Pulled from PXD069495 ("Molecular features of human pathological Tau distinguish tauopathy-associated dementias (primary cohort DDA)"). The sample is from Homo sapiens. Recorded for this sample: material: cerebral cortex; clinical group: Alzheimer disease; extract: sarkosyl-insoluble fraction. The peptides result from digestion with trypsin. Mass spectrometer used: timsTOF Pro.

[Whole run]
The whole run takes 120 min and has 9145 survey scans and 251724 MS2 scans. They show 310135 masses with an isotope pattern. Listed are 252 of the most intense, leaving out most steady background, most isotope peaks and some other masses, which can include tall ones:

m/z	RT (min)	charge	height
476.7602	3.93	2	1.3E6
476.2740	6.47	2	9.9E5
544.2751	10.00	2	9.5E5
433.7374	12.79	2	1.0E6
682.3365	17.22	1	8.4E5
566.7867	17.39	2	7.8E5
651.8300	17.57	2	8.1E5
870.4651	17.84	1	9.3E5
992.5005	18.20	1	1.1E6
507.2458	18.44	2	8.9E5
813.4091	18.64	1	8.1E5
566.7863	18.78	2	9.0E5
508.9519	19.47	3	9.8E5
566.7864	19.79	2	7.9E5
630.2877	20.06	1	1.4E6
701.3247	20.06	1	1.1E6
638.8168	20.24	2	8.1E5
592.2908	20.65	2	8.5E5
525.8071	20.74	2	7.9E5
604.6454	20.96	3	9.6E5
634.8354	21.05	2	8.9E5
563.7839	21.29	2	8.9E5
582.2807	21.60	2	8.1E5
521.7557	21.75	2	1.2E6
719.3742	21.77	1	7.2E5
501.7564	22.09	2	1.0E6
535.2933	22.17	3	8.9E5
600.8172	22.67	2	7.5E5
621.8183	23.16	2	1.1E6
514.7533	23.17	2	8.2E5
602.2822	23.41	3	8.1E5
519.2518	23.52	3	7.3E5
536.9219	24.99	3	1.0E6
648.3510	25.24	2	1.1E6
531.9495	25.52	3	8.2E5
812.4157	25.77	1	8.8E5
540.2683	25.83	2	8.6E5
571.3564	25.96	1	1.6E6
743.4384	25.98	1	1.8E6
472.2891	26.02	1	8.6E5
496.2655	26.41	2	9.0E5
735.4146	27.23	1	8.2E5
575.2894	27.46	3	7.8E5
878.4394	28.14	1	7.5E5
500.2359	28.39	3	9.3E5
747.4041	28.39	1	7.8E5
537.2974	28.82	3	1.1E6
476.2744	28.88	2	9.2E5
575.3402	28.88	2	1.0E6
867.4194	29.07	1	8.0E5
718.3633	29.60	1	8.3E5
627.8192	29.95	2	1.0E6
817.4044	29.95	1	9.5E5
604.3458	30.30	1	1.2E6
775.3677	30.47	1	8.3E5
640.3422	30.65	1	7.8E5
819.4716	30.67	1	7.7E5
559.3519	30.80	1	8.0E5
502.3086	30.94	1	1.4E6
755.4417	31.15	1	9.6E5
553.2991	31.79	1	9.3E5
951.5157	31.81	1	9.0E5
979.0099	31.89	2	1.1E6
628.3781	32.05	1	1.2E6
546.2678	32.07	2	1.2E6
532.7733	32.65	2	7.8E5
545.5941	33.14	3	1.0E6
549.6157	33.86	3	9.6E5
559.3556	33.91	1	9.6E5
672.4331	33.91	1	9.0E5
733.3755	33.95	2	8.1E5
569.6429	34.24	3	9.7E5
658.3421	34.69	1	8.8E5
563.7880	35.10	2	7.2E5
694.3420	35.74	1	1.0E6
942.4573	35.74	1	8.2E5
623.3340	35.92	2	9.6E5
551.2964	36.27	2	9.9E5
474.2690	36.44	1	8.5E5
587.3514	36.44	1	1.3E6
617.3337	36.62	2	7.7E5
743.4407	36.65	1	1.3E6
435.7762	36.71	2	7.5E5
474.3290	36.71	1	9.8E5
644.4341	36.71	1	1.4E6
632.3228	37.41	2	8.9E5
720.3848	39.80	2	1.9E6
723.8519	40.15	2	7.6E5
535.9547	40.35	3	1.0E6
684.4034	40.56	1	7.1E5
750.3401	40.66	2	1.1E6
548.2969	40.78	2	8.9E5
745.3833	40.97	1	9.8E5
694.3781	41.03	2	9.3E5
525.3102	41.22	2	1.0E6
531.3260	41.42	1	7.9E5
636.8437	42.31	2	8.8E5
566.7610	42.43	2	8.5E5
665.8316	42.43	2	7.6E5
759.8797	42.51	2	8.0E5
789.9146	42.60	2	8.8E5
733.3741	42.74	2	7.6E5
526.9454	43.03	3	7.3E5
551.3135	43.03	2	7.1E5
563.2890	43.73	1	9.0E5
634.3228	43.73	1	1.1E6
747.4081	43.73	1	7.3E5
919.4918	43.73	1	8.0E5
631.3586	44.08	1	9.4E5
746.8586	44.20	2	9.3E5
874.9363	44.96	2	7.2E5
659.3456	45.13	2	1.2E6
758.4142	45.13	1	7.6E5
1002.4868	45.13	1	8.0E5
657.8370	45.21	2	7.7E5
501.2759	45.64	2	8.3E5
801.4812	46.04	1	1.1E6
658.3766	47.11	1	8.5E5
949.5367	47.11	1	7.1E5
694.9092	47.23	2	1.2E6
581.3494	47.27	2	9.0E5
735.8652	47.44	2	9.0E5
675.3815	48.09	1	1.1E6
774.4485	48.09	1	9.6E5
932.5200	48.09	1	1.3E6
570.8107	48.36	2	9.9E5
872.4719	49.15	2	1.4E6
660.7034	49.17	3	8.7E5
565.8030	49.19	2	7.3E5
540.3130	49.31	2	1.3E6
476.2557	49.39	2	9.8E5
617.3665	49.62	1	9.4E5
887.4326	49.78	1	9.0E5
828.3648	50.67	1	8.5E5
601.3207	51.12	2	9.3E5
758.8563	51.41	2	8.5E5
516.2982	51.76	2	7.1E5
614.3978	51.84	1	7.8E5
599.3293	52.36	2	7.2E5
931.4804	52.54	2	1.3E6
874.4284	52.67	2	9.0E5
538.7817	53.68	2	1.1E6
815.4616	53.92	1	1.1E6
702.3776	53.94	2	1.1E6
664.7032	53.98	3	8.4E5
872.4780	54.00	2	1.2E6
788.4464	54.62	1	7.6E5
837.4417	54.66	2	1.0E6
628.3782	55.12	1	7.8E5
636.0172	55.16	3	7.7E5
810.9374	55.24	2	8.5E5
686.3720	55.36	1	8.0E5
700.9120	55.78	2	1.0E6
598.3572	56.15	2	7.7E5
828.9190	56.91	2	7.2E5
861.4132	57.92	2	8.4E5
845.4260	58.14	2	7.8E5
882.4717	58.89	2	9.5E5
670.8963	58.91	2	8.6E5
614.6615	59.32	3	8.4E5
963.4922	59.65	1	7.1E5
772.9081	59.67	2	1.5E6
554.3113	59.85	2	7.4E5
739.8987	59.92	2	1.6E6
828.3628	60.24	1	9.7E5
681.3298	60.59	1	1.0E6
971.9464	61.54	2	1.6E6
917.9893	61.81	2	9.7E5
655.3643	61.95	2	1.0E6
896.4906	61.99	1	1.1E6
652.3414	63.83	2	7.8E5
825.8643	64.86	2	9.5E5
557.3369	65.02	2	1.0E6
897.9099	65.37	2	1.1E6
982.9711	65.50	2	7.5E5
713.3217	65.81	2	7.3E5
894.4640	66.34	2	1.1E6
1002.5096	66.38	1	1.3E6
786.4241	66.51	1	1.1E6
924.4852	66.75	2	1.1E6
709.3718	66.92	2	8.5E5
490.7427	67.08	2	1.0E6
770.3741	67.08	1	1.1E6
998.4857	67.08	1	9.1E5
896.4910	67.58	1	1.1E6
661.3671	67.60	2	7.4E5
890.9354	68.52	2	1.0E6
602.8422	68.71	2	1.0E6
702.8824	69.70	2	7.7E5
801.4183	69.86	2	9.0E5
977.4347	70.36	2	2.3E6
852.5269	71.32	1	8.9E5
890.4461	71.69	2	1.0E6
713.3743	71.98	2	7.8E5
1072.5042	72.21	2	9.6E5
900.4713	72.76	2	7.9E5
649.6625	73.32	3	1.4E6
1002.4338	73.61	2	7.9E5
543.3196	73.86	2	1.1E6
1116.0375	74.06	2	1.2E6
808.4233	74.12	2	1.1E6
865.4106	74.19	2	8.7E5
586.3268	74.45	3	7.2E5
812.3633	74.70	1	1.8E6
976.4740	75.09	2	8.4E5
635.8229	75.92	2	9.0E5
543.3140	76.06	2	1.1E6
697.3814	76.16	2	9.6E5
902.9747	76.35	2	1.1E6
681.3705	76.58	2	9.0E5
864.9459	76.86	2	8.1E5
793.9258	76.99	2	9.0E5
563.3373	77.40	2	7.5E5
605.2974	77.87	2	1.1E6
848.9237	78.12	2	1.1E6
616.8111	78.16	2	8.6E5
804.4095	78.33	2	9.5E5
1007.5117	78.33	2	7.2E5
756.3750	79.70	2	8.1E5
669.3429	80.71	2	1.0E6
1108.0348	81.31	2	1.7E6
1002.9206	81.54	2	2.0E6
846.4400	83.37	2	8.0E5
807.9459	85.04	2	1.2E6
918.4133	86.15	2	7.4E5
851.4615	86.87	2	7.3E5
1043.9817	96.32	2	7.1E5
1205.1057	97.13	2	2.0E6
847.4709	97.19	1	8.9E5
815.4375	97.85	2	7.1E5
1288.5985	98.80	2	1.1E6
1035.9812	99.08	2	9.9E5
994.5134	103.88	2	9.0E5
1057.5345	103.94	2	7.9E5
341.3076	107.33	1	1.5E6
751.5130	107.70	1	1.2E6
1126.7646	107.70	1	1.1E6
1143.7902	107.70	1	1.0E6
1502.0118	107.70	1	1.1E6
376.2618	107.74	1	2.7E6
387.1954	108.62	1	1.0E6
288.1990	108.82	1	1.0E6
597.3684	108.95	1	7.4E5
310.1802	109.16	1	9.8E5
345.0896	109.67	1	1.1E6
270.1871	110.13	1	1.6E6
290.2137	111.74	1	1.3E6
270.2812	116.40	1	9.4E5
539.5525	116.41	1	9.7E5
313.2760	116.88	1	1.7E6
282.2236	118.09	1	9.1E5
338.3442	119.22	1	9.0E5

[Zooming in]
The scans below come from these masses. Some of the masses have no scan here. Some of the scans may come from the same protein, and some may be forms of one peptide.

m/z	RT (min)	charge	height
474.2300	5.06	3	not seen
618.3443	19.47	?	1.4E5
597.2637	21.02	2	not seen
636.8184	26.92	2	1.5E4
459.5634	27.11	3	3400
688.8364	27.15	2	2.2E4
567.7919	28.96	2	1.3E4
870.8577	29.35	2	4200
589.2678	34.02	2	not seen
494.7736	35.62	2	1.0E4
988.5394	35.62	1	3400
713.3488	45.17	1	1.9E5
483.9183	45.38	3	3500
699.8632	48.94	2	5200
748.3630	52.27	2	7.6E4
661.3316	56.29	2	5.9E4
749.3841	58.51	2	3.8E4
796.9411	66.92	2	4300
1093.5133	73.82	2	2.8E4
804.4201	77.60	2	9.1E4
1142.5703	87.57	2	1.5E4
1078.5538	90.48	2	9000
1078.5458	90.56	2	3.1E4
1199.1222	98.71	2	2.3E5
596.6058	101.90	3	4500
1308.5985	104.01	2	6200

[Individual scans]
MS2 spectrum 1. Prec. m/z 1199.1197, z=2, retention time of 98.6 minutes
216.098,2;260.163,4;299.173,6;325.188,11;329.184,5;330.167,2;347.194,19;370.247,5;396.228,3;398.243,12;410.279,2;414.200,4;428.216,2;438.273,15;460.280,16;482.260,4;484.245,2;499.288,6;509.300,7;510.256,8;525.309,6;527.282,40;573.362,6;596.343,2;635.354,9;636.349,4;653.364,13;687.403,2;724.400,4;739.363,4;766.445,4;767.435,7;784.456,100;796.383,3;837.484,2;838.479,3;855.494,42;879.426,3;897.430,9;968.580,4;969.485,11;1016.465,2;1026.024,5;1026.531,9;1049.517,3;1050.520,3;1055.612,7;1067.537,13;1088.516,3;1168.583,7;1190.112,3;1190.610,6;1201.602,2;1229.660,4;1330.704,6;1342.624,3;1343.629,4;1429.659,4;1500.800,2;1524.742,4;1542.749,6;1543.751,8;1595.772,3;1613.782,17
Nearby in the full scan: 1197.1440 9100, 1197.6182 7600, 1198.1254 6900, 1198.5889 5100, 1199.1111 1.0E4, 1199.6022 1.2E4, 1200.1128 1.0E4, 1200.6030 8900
Peak annotations:
y2	260.163
y3	347.194
y4	460.280
y5	573.362
y6	687.403
y7	784.456
y8	855.494
y9	968.580
y10	1055.612
y11	1229.660
y12	1330.704
y14	1500.800
b3	299.173
b4	398.243
b5	527.282
b7	739.363
b8	796.383
b9	897.430
b11	1067.537
b12	1168.583
b13	1342.624
b14	1429.659
b15	1542.749
b16	1613.782
y3-H2O	329.184
y3-NH3	330.167
y7-H2O	766.445
y7-NH3	767.435
y8-H2O	837.484
b5-NH3	510.256
b9-H2O	879.426
b11-H2O	1049.517
b11-NH3	1050.520
b15-H2O	1524.742
b16-H2O	1595.772
a4	370.247
a5	499.288
prec-H2O++	1190.112
prec-NH3++	1190.610
int. SQ	216.098
int. PNI	325.188
int. PNII	438.273
int. PNIISQ	653.364
b13 M+1	1343.629
b15 M+1	1543.751
What it could be:
1. ALNVEPDGTGLTC[Propionamide]SLAPNIISQL | very high, 99%
Source protein: Peroxiredoxin-5, mitochondrial (PRDX5, P30044)

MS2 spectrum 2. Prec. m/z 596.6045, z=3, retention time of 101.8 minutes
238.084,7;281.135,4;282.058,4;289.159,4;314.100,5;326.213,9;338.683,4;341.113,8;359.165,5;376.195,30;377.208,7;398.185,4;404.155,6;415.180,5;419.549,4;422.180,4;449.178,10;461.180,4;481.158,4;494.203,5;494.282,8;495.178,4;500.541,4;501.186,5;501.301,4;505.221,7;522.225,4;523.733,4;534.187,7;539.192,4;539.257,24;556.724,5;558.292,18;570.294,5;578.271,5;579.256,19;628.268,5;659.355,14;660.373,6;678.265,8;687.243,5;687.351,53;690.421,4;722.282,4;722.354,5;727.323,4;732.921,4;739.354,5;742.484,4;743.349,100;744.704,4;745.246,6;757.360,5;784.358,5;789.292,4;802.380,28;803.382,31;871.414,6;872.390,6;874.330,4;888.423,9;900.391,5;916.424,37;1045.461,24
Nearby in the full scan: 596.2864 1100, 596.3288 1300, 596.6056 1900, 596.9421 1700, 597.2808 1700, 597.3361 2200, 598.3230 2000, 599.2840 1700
Peak annotations: none made
What it could be: no peptide assigned

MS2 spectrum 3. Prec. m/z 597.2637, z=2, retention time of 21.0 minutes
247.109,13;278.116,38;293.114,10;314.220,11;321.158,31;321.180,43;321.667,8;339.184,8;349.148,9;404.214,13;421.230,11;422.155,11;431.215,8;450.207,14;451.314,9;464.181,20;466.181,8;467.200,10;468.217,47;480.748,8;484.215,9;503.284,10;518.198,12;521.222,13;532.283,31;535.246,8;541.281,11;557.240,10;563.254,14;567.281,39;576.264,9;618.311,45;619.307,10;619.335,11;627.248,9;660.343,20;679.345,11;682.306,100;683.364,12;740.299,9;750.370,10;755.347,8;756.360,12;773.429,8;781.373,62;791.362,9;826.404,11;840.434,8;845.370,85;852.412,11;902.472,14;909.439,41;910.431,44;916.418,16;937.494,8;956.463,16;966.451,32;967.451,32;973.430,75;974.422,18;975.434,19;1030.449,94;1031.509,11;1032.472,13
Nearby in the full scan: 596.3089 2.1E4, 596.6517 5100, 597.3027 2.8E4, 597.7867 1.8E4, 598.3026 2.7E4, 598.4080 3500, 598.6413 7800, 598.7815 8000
Peak annotations:
y3	321.180
y4	468.217
y5	567.281
y6	682.306
y7	845.370
y8	916.418
y9	973.430
y10	1030.449
b3	278.116
b4	349.148
b6	627.248
y4-CH4SO	404.214
y4-H2O	450.207
y5-CH4SO	503.284
y6-CH4SO	618.311
y7-CH4SO	781.373
y8-CH4SO	852.412
y10-CH4SO	966.451
a4	321.158
int. VM[Oxidation]	247.109
y10-CH4SO M+1	967.451
What it could be:
1. YGGAYDVM[Oxidation]SSK | very high, 99%
Source protein: Propionyl-CoA carboxylase beta chain, mitochondrial (PCCB, P05166)

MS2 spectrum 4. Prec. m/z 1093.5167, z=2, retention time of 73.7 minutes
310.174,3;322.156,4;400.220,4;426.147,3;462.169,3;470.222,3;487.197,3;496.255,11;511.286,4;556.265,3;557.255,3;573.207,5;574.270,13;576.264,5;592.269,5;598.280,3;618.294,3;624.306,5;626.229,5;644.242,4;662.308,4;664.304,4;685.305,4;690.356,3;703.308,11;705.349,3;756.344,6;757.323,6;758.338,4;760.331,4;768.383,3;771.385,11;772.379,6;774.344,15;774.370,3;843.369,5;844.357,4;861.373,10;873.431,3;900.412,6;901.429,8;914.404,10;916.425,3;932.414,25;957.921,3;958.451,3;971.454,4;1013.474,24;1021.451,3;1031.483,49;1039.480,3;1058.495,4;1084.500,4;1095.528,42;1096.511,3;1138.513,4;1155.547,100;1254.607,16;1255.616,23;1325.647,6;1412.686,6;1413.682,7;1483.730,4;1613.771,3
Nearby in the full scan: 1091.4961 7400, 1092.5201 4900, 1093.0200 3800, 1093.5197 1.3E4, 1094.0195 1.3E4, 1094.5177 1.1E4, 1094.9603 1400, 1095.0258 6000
Peak annotations:
y2	310.174
y3	496.255
y4	624.306
y5	771.385
y6	900.412
y7	971.454
y8	1058.495
y9	1155.547
y10	1254.607
y11	1325.647
y12	1412.686
y13	1483.730
y16++	957.921
b4	400.220
b5	574.270
b6	703.308
b7	774.344
b8	861.373
b9	932.414
b10	1031.483
y9-NH3	1138.513
b5-H2O	556.265
b6-H2O	685.305
b7-H2O	756.344
b7-NH3	757.323
b8-H2O	843.369
b8-NH3	844.357
b9-H2O	914.404
b10-H2O	1013.474
prec-H2O++	1084.500
int. C[Propionamide]EAS	462.169
y10 M+1	1255.616
y12 M+1	1413.682
What it could be:
1. GTLQC[Propionamide]EASAVPSAEFQWYK | very high, 99%
Source protein: Neurotrimin (NTM, Q9P121)

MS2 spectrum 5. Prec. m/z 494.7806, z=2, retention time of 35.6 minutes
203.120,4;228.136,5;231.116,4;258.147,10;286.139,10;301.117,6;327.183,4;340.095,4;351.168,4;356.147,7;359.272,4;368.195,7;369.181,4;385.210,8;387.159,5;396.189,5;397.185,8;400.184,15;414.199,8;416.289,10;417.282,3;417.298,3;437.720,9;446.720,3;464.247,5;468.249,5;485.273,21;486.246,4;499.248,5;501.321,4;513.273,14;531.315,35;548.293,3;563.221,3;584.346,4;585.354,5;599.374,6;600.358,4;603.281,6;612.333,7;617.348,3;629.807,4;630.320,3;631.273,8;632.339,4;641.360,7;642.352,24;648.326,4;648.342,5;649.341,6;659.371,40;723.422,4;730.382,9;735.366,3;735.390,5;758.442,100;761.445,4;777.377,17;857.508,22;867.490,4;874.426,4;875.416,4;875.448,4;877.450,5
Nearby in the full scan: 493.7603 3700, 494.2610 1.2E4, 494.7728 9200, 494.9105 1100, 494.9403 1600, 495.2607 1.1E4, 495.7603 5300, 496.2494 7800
Peak annotations:
y3	359.272
y4	416.289
y5	531.315
y6	659.371
y7	758.442
y8	857.508
b2	231.116
y6-H2O	641.360
y6-NH3	642.352
a2	203.120
int. VQ	228.136
int. DGI	286.139
int. QDG	301.117
int. DGIV	385.210
int. VQDG	400.184
int. QDGI	414.199
What it could be:
1. MVVQDGIVK | very high, 99%
Source protein: Peroxiredoxin-5, mitochondrial (PRDX5, P30044)

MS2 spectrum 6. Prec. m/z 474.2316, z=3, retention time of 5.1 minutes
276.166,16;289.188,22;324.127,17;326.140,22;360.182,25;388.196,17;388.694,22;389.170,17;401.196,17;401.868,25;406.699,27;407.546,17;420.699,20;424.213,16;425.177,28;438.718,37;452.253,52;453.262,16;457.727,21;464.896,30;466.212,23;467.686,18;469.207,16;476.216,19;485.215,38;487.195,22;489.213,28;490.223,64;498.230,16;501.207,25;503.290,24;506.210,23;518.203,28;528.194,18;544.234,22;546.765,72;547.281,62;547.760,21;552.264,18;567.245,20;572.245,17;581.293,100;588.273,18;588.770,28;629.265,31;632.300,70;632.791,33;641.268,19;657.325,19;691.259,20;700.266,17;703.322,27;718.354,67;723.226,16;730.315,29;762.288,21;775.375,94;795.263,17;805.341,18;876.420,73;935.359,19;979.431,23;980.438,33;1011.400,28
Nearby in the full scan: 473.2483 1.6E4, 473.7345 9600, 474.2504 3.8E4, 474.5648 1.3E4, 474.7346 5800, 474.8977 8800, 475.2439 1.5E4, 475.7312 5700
Peak annotations: none made
What it could be: no confident match

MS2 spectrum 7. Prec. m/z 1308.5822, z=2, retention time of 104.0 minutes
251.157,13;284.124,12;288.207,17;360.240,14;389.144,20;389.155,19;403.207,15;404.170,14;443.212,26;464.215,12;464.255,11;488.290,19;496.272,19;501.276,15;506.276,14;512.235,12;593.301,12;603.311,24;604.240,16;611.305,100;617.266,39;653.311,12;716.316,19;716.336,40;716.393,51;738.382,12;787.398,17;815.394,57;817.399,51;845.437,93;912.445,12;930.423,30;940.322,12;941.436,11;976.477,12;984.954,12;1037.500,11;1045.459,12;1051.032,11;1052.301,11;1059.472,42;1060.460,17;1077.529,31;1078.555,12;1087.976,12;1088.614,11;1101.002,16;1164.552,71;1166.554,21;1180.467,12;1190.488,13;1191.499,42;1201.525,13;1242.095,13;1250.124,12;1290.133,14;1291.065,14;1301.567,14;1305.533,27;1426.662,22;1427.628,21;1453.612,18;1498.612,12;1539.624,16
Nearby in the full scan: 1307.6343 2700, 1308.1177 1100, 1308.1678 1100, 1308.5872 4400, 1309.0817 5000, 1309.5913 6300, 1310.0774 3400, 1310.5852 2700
Peak annotations:
y2	288.207
y4	488.290
y5	603.311
y6	716.393
y7	845.437
y8	976.477
y9	1077.529
y10	1164.552
y12	1426.662
y20++	1201.525
b4	443.212
b5	617.266
b6	716.336
b7	815.394
b8	930.423
b9	1059.472
b10	1190.488
b11	1305.533
b13	1539.624
a7	787.398
What it could be:
1. DVLDC[Propionamide]VVDEMDFSTMELDEALR | very high, 99%
Source protein: IQ motif and SEC7 domain-containing protein 1 (IQSEC1, Q6DN90)

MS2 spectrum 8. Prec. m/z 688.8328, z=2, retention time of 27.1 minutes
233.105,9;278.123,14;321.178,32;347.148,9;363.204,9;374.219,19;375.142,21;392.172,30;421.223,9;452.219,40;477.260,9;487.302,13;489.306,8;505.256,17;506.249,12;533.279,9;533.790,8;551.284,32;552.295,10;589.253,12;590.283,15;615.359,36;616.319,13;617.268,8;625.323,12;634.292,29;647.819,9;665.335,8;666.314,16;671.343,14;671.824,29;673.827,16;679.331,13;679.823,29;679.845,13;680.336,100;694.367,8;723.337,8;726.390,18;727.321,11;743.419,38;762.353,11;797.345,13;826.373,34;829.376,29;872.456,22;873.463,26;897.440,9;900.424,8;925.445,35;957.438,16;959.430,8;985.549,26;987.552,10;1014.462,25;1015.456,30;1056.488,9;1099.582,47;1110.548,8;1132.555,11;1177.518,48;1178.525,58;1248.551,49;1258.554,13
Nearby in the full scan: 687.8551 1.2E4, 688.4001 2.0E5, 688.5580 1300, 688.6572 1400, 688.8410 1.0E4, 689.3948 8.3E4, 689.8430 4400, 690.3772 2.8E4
Peak annotations:
y3	321.178
y4	452.219
y5	551.284
y6	666.314
y7	829.376
y8	900.424
y9	957.438
y10	1014.462
y11	1177.518
y12	1248.551
b3	363.204
b8	826.373
b9	925.445
b10	1056.488
y5-H2O	533.279
prec-H2O++	679.823
y11 M+1	1178.525
What it could be:
1. KAYGGAYDVMSSK | very high, 99%
Source protein: Propionyl-CoA carboxylase beta chain, mitochondrial (PCCB, P05166)

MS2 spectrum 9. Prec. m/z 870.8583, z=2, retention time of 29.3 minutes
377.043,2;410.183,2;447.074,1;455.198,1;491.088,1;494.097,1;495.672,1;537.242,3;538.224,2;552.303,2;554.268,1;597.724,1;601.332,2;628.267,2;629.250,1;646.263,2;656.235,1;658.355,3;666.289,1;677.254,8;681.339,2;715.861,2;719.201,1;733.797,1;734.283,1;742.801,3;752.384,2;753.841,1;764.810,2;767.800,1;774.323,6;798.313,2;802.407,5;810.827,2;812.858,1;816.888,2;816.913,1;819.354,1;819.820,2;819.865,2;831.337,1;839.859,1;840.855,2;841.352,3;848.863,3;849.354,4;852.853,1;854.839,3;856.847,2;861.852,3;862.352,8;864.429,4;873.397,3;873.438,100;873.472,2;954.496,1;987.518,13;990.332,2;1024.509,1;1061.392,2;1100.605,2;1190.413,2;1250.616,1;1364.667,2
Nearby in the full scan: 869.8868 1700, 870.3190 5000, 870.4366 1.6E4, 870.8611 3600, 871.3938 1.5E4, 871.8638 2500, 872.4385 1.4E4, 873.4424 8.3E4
Peak annotations: none made
What it could be: no confident match

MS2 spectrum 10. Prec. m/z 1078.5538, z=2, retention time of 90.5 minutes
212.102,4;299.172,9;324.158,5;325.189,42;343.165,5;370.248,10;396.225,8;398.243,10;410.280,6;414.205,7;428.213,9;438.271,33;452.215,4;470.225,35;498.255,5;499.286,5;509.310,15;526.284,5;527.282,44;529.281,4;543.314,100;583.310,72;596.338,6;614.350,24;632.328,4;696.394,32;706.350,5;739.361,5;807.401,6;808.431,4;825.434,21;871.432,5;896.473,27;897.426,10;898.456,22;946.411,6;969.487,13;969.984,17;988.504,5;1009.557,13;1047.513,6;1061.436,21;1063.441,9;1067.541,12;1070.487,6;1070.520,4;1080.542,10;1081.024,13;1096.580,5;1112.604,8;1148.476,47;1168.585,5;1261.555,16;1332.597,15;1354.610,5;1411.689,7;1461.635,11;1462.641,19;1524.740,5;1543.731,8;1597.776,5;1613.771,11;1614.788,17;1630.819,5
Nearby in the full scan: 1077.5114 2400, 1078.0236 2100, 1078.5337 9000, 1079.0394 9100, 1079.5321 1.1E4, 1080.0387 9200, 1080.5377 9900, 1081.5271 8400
Compared with scan 1, this peptide measures about 241.13 Da lighter. The peaks in common include scan 1's b3, b4, b5, b7, b9, b11, b12 and b16. Shifted by that mass: scan 1's y7 to 543.314 (y5 here), y8 to 614.350 (y6 here).
Peak annotations:
y5	543.314
y6	614.350
y9	988.504
b3	299.172
b4	398.243
b5	527.282
b7	739.361
b9	897.426
b11	1067.541
b12	1168.585
b16	1613.771
y5-NH3	526.284
y6-H2O	596.338
b15-H2O	1524.740
a5	499.286
int. PNI	325.189
int. LAPN	396.225
int. PNII	438.271
b16 M+1	1614.788
What it could be:
1. ALNVEPDGTGLTC[Propionamide]SLAPNIIS | high, 90%
Source protein: Peroxiredoxin-5, mitochondrial (PRDX5, P30044)

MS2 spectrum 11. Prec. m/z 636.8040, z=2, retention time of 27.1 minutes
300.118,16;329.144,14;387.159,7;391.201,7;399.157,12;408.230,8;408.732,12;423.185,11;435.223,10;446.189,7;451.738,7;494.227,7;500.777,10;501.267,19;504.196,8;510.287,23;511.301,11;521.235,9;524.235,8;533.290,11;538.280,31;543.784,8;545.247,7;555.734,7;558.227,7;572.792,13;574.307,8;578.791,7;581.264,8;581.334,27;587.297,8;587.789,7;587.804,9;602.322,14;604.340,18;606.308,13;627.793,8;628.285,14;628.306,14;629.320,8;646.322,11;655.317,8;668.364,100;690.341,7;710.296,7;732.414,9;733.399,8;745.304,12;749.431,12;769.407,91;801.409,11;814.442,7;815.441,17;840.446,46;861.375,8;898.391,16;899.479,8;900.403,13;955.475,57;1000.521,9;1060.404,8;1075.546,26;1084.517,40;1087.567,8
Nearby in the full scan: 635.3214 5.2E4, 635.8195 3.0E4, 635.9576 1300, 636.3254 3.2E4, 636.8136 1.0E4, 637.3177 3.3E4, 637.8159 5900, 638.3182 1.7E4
Peak annotations:
y4	510.287
y5	581.334
y6	668.364
y7	769.407
y8	840.446
y9	955.475
y10	1084.517
b5	504.196
b3-H2O	300.118
b8-H2O	745.304
prec-H2O++	627.793
prec-NH3++	628.285
int. TSAY	423.185
int. SAYI	435.223
What it could be:
1. STEDATSAYISK | very high, 99%
Source protein: Acyl-CoA-binding domain-containing protein 7 (ACBD7, Q8N6N7)

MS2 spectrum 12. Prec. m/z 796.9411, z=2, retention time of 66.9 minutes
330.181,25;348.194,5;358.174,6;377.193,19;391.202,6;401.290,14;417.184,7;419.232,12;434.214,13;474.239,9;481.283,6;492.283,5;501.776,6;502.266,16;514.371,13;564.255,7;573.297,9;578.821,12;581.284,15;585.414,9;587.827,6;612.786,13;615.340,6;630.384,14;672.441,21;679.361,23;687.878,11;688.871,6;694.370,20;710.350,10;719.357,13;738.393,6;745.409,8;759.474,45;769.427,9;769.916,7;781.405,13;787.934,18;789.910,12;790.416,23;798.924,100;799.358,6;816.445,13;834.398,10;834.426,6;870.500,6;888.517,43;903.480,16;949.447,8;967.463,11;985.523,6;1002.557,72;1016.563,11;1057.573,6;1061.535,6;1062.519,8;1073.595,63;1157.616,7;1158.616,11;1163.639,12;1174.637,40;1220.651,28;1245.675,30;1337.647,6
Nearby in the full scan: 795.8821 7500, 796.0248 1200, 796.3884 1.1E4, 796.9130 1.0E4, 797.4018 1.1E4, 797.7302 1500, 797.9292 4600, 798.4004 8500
Peak annotations:
y3	401.290
y4	514.371
y5	585.414
y6	672.441
y7	759.474
y8	888.517
y9	1002.557
y9++	501.776
y10	1073.595
y11	1174.637
y11++	587.827
y12	1245.675
b3	348.194
b4	419.232
b8	834.398
y8-H2O	870.500
y9-NH3	985.523
y11-NH3	1157.616
y11-H2O++	578.821
y13-H2O++	687.878
y14-H2O++	738.393
b3-H2O	330.181
b5-H2O	502.266
b6-H2O	573.297
prec-H2O++	787.934
int. ATAN	358.174
What it could be:
1. VTFATANESSALLIR | very high, 99%
Source protein: PX domain-containing protein kinase-like protein (PXK, Q7Z7A4)

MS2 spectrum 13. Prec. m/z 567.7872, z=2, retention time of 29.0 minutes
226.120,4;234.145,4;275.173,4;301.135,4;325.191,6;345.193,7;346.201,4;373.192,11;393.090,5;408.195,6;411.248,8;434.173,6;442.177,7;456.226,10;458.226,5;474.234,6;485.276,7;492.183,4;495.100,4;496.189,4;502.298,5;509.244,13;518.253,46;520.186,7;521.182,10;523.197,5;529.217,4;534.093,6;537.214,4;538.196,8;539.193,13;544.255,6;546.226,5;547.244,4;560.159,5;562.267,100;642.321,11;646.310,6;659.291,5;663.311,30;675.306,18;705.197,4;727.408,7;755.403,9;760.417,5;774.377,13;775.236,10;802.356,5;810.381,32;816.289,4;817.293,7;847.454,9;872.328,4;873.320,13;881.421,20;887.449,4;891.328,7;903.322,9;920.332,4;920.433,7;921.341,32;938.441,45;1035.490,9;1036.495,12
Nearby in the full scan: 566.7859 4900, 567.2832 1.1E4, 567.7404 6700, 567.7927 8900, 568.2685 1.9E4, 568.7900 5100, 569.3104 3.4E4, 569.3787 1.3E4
Peak annotations:
y2	234.145
y3	408.195
y5	562.267
y6	663.311
y7	810.381
y8	881.421
y9	938.441
y10	1035.490
y10++	518.253
b4	325.191
y5-H2O	544.255
y9-H2O	920.433
y10-H2O++	509.244
int. PGA	226.120
int. PGAFT	474.234
y10 M+1	1036.495
What it could be:
1. VPGAFTPGC[Propionamide]SK | very high, 99%
Source protein: Peroxiredoxin-5, mitochondrial (PRDX5, P30044)

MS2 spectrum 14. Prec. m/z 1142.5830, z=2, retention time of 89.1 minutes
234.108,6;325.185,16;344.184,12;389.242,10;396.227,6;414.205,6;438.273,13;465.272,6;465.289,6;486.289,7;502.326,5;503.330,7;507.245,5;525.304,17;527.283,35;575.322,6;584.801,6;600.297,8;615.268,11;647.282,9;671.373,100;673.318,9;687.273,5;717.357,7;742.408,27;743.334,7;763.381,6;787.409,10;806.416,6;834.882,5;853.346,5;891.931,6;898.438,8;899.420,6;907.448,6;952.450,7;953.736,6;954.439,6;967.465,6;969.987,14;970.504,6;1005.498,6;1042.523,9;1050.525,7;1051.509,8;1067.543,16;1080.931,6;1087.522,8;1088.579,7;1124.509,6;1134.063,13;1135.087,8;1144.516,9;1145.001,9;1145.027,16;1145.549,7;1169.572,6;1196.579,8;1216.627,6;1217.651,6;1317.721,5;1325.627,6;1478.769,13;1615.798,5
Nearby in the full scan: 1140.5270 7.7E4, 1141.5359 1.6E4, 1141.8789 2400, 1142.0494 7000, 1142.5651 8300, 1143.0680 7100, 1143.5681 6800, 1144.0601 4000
Against scan 1, the neutral mass is about 113.07 Da lighter. Recurring here: that scan's b5 and b11. Shifted by that mass: that scan's y7 to 671.373 (y6 here), y8 to 742.408 (y7 here).
Peak annotations:
y2	234.108
y6	671.373
y7	742.408
b5	527.283
b11	1067.543
prec-NH3++	1134.063
int. PNI	325.185
int. LAPN	396.227
int. PNII	438.273
int. PNIIS	525.304
What it could be:
1. ALNVEPDGTGLTC[Propionamide]SLAPNIISQ | high, 90%
Source protein: Peroxiredoxin-5, mitochondrial (PRDX5, P30044)

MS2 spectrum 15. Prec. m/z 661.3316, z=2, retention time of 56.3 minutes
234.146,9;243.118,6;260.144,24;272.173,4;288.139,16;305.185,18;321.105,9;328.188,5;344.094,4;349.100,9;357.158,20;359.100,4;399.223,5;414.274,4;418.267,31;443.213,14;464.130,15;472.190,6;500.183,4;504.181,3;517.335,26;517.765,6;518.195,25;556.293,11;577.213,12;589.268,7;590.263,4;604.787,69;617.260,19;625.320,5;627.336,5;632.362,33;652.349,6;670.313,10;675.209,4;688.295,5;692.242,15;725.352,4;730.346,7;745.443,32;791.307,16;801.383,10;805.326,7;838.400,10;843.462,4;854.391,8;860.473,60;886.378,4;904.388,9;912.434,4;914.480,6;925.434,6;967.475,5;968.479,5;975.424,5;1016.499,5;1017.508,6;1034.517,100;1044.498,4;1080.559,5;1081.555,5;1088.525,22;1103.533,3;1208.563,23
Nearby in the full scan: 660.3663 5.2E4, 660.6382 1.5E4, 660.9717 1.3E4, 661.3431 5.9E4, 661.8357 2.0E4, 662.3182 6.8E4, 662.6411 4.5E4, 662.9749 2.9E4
Peak annotations:
y2	234.146
y3	305.185
y4	418.267
y5	517.335
y6	632.362
y7	745.443
y8	860.473
y9	1034.517
y9++	517.765
y10	1208.563
y10++	604.787
b2	288.139
b4	577.213
b6	805.326
b7	904.388
b9	1088.525
y9-H2O	1016.499
y9-NH3	1017.508
b7-H2O	886.378
a2	260.144
int. C[Propionamide]C[Propionamide]-CO	321.105
int. LDV	328.188
int. C[Propionamide]C[Propionamide]	349.100
int. DVLA	399.223
int. DLDV	443.213
int. C[Propionamide]C[Propionamide]D	464.130
int. C[Propionamide]DLD	518.195
What it could be:
1. IC[Propionamide]C[Propionamide]DLDVLASK | very high, 99%
Source protein: Propionyl-CoA carboxylase beta chain, mitochondrial (PCCB, P05166)

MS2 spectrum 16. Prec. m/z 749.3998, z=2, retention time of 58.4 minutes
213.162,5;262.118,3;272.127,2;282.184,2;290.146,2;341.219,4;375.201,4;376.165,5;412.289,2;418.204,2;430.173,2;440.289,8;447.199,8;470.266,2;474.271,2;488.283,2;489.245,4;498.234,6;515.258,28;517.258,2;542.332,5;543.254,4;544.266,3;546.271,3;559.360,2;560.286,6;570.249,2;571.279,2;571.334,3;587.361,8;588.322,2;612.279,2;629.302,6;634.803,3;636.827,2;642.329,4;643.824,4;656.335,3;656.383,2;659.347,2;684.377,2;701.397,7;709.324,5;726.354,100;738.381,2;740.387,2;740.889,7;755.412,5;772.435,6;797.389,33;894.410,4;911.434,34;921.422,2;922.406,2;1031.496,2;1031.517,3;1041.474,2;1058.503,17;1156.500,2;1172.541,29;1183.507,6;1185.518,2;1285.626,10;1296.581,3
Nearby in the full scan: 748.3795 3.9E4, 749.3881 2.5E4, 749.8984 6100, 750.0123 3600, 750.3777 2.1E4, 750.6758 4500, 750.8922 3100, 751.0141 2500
Peak annotations:
y2	290.146
y3	418.204
y4	515.258
y5	629.302
y6	726.354
y7	797.389
y8	911.434
y9	1058.503
y10	1172.541
y11	1285.626
b2	213.162
b4	440.289
b5	587.361
b6	701.397
b7	772.435
y4-NH3	498.234
y5-NH3	612.279
y6-NH3	709.324
y8-NH3	894.410
y9-NH3	1041.474
y11-NH3++	634.803
b6-NH3	684.377
b7-NH3	755.412
a4	412.289
a5	559.360
prec-H2O++	740.387
prec-NH3++	740.889
int. NF	262.118
int. LIN	341.219
int. INF	375.201
int. NFNA	447.199
int. INFN	489.245
What it could be:
1. VLINFNAPNPQDR | very high, 99%
Source protein: IQ motif and SEC7 domain-containing protein 1 (IQSEC1, Q6DN90)

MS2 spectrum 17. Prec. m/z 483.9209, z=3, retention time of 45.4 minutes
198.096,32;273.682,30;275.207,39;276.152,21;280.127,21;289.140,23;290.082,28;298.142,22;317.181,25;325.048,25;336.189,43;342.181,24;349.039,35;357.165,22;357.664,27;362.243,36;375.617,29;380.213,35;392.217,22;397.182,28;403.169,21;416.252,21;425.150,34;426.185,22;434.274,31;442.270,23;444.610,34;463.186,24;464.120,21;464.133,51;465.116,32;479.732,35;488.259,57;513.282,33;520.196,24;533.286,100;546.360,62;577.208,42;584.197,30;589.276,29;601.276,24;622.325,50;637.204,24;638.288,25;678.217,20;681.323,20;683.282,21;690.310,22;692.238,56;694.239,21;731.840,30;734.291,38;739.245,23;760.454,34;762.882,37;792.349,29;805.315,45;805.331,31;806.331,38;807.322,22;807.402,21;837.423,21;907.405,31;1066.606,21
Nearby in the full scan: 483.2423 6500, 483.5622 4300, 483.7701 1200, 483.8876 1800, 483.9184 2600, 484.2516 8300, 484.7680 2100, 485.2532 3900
Relative to scan 15, this peptide measures about 128.09 Da heavier. The peaks in common include that scan's b4 and b6. Moved by the same mass: that scan's y2 to 362.243 (y3 here), y4 to 546.360 (y5 here), y6 to 760.454 (y7 here).
Peak annotations:
y2	275.207
y3	362.243
y5	546.360
y5++	273.682
y7	760.454
b4	577.208
b6	805.315
y4-NH3	416.252
What it could be:
1. IC[Propionamide]C[Propionamide]DLDVLASKK | very high, 99%
Source protein: Propionyl-CoA carboxylase beta chain, mitochondrial (PCCB, P05166)

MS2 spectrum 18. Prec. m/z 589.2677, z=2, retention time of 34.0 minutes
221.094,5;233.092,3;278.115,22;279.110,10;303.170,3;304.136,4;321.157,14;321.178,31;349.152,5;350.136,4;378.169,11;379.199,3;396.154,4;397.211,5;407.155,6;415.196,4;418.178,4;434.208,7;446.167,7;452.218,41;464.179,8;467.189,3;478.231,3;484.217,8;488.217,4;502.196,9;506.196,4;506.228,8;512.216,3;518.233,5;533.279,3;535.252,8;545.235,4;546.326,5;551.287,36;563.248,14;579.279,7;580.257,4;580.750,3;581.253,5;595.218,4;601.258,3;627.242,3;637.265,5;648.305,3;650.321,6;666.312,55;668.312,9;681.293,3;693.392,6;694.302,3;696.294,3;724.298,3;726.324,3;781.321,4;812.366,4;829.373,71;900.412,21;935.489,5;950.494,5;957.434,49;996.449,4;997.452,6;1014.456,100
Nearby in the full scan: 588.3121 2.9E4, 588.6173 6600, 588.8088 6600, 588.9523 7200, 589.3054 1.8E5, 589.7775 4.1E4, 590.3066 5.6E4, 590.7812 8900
Against scan 3, the neutral mass is about 15.99 Da lighter. Recurring here: scan 3's b3, b4, b6 and y3. Shifted by that mass: that scan's y4 to 452.218, y5 to 551.287, y6 to 666.312, y7 to 829.373, y8 to 900.412.
Peak annotations:
y3	321.178
y4	452.218
y5	551.287
y6	666.312
y7	829.373
y7++	415.196
y8	900.412
y9	957.434
y10	1014.456
b2	221.094
b3	278.115
b4	349.152
b5	512.216
b6	627.242
y3-H2O	303.170
y4-H2O	434.208
y5-H2O	533.279
y6-H2O	648.305
y10-H2O	996.449
a4	321.157
a5	484.217
prec-H2O++	580.257
prec-NH3++	580.750
int. AYD	350.136
int. YDV	378.169
int. GAYD	407.155
What it could be:
1. YGGAYDVMSSK | very high, 99%
Source protein: Propionyl-CoA carboxylase beta chain, mitochondrial (PCCB, P05166)

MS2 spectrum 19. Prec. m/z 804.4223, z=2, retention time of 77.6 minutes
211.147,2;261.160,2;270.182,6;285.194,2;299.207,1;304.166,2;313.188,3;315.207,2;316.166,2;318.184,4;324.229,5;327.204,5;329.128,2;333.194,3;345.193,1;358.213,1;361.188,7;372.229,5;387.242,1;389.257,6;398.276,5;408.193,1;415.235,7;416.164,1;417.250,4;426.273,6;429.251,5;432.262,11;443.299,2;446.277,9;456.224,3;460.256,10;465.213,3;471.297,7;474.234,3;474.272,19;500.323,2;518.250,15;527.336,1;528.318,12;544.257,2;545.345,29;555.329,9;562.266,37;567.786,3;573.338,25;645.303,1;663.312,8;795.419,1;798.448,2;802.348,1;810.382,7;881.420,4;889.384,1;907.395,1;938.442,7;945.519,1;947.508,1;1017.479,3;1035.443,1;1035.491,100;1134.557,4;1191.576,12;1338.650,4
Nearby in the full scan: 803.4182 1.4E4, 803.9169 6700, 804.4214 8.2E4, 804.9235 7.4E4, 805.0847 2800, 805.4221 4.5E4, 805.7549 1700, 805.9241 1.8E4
Relative to scan 13, the neutral mass is about 473.27 Da heavier. The peaks in common include scan 13's y3, y5, y6, y7, y8, y9, y10 and y10++. Moved by the same mass: that scan's b4 to 798.448 (b9 here).
Peak annotations:
y3	408.193
y4	465.213
y5	562.266
y6	663.312
y7	810.382
y8	881.420
y9	938.442
y10	1035.491
y10++	518.250
y11	1134.557
y11++	567.786
y12	1191.576
y13	1338.650
b3	270.182
b4	417.250
b5	474.272
b6	573.338
b9	798.448
b10	945.519
y5-H2O	544.257
y6-H2O	645.303
y10-H2O	1017.479
b6-H2O	555.329
a4	389.257
a5	446.277
a6	545.345
prec-H2O++	795.419
int. LF	261.160
int. FGV	304.166
int. LFG	318.184
int. PGC[Propionamide]	329.128
int. PGAFT	474.234
What it could be:
1. GVLFGVPGAFTPGC[Propionamide]SK | very high, 99%
Source protein: Peroxiredoxin-5, mitochondrial (PRDX5, P30044)

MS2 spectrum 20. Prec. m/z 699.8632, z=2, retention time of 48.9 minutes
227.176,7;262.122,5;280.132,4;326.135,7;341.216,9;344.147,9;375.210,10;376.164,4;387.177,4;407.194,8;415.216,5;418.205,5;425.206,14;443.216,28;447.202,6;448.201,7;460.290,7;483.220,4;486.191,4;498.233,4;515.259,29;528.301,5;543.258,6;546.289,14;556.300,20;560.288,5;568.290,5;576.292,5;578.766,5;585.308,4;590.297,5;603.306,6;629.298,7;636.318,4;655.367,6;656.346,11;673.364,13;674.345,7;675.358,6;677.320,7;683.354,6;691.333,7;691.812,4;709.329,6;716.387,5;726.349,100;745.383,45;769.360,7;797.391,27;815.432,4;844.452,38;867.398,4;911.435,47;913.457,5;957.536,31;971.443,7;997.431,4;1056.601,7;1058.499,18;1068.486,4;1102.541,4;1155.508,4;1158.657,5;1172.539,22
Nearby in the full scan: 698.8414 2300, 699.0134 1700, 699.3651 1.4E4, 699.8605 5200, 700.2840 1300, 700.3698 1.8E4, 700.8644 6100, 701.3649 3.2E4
Relative to scan 16, the neutral mass is about 99.07 Da lighter. Shared peaks include scan 16's y3, y4, y5, y6, y7, y8, y9 and y10. Moved by the same mass: that scan's b4 to 341.216 (b3 here), b7 to 673.364 (b6 here).
Peak annotations:
y3	418.205
y4	515.259
y5	629.298
y6	726.349
y7	797.391
y8	911.435
y9	1058.499
y10	1172.539
b2	227.176
b3	341.216
b6	673.364
y4-NH3	498.233
y6-NH3	709.329
y10-NH3	1155.508
b5-NH3	585.308
b6-H2O	655.367
b6-NH3	656.346
prec-NH3++	691.333
int. NFN	376.164
What it could be:
1. LINFNAPNPQDR | very high, 99%
Source protein: IQ motif and SEC7 domain-containing protein 1 (IQSEC1, Q6DN90)

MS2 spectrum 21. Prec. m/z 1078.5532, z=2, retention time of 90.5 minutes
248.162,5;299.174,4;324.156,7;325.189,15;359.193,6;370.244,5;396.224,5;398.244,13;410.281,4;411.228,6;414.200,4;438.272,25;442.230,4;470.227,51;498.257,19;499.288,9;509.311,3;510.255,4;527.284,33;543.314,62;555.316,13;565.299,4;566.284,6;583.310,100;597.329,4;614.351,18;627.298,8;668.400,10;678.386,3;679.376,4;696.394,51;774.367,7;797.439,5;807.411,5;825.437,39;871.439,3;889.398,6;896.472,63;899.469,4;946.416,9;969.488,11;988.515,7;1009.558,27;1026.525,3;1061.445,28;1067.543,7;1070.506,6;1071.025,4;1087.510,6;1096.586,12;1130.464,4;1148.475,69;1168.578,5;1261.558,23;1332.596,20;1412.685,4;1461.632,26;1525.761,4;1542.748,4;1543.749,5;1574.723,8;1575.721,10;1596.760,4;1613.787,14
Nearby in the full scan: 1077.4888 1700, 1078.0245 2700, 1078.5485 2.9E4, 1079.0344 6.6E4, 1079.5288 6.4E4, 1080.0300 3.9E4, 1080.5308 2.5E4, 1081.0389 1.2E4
The same precursor as scan 10 and at about the same time. The peaks in common include that scan's b4, b5, b11, b12, b16, y5, y6 and y9.
Peak annotations:
y5	543.314
y6	614.351
y9	988.515
b3	299.174
b4	398.244
b5	527.284
b11	1067.543
b12	1168.578
b15	1542.748
b16	1613.787
y6-NH3	597.329
y8-NH3	797.439
b5-NH3	510.255
b16-NH3	1596.760
a4	370.244
a5	499.288
b15 M+1	1543.749
What it could be:
1. ALNVEPDGTGLTC[Propionamide]SLAPNIIS | high, 90%
Source protein: Peroxiredoxin-5, mitochondrial (PRDX5, P30044)

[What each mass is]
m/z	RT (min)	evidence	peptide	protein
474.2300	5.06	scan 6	not assigned	-
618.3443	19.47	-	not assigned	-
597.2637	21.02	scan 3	YGGAYDVM[Oxidation]SSK	PCCB
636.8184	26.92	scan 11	STEDATSAYISK	ACBD7
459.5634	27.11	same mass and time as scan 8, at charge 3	KAYGGAYDVMSSK	PCCB
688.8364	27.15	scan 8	KAYGGAYDVMSSK	PCCB
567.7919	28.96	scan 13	VPGAFTPGC[Propionamide]SK	PRDX5
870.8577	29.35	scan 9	not assigned	-
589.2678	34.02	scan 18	YGGAYDVMSSK	PCCB
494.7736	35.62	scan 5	MVVQDGIVK	PRDX5
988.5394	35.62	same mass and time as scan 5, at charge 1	MVVQDGIVK	PRDX5
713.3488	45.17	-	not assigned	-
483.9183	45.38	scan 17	IC[Propionamide]C[Propionamide]DLDVLASKK	PCCB
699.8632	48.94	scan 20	LINFNAPNPQDR	IQSEC1
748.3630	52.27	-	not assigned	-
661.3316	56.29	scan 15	IC[Propionamide]C[Propionamide]DLDVLASK	PCCB
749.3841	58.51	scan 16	VLINFNAPNPQDR	IQSEC1
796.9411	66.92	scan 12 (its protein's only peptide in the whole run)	VTFATANESSALLIR	PXK (rests on one peptide)
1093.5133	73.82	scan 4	GTLQC[Propionamide]EASAVPSAEFQWYK	NTM
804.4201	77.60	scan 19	GVLFGVPGAFTPGC[Propionamide]SK	PRDX5
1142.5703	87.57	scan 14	ALNVEPDGTGLTC[Propionamide]SLAPNIISQ	PRDX5
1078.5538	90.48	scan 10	ALNVEPDGTGLTC[Propionamide]SLAPNIIS	PRDX5
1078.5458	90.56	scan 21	ALNVEPDGTGLTC[Propionamide]SLAPNIIS	PRDX5
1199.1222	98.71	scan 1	ALNVEPDGTGLTC[Propionamide]SLAPNIISQL	PRDX5
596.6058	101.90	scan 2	not assigned	-
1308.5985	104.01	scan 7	DVLDC[Propionamide]VVDEMDFSTMELDEALR	IQSEC1

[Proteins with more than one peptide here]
- Scans 1, 5, 10, 13, 14, 19 and 21: 6 peptides of Peroxiredoxin-5, mitochondrial (PRDX5, P30044). These scans cover residues 87-102 and 183-214 of its 214 residues.
- Scans 3, 8, 15, 17 and 18: 4 peptides of Propionyl-CoA carboxylase beta chain, mitochondrial (PCCB, P05166). These scans cover residues 433-445 and 515-526 of its 539 residues.
- Scans 7, 16 and 20: 3 peptides of IQ motif and SEC7 domain-containing protein 1 (IQSEC1, Q6DN90). These scans cover residues 588-609 and 838-850 of its 963 residues.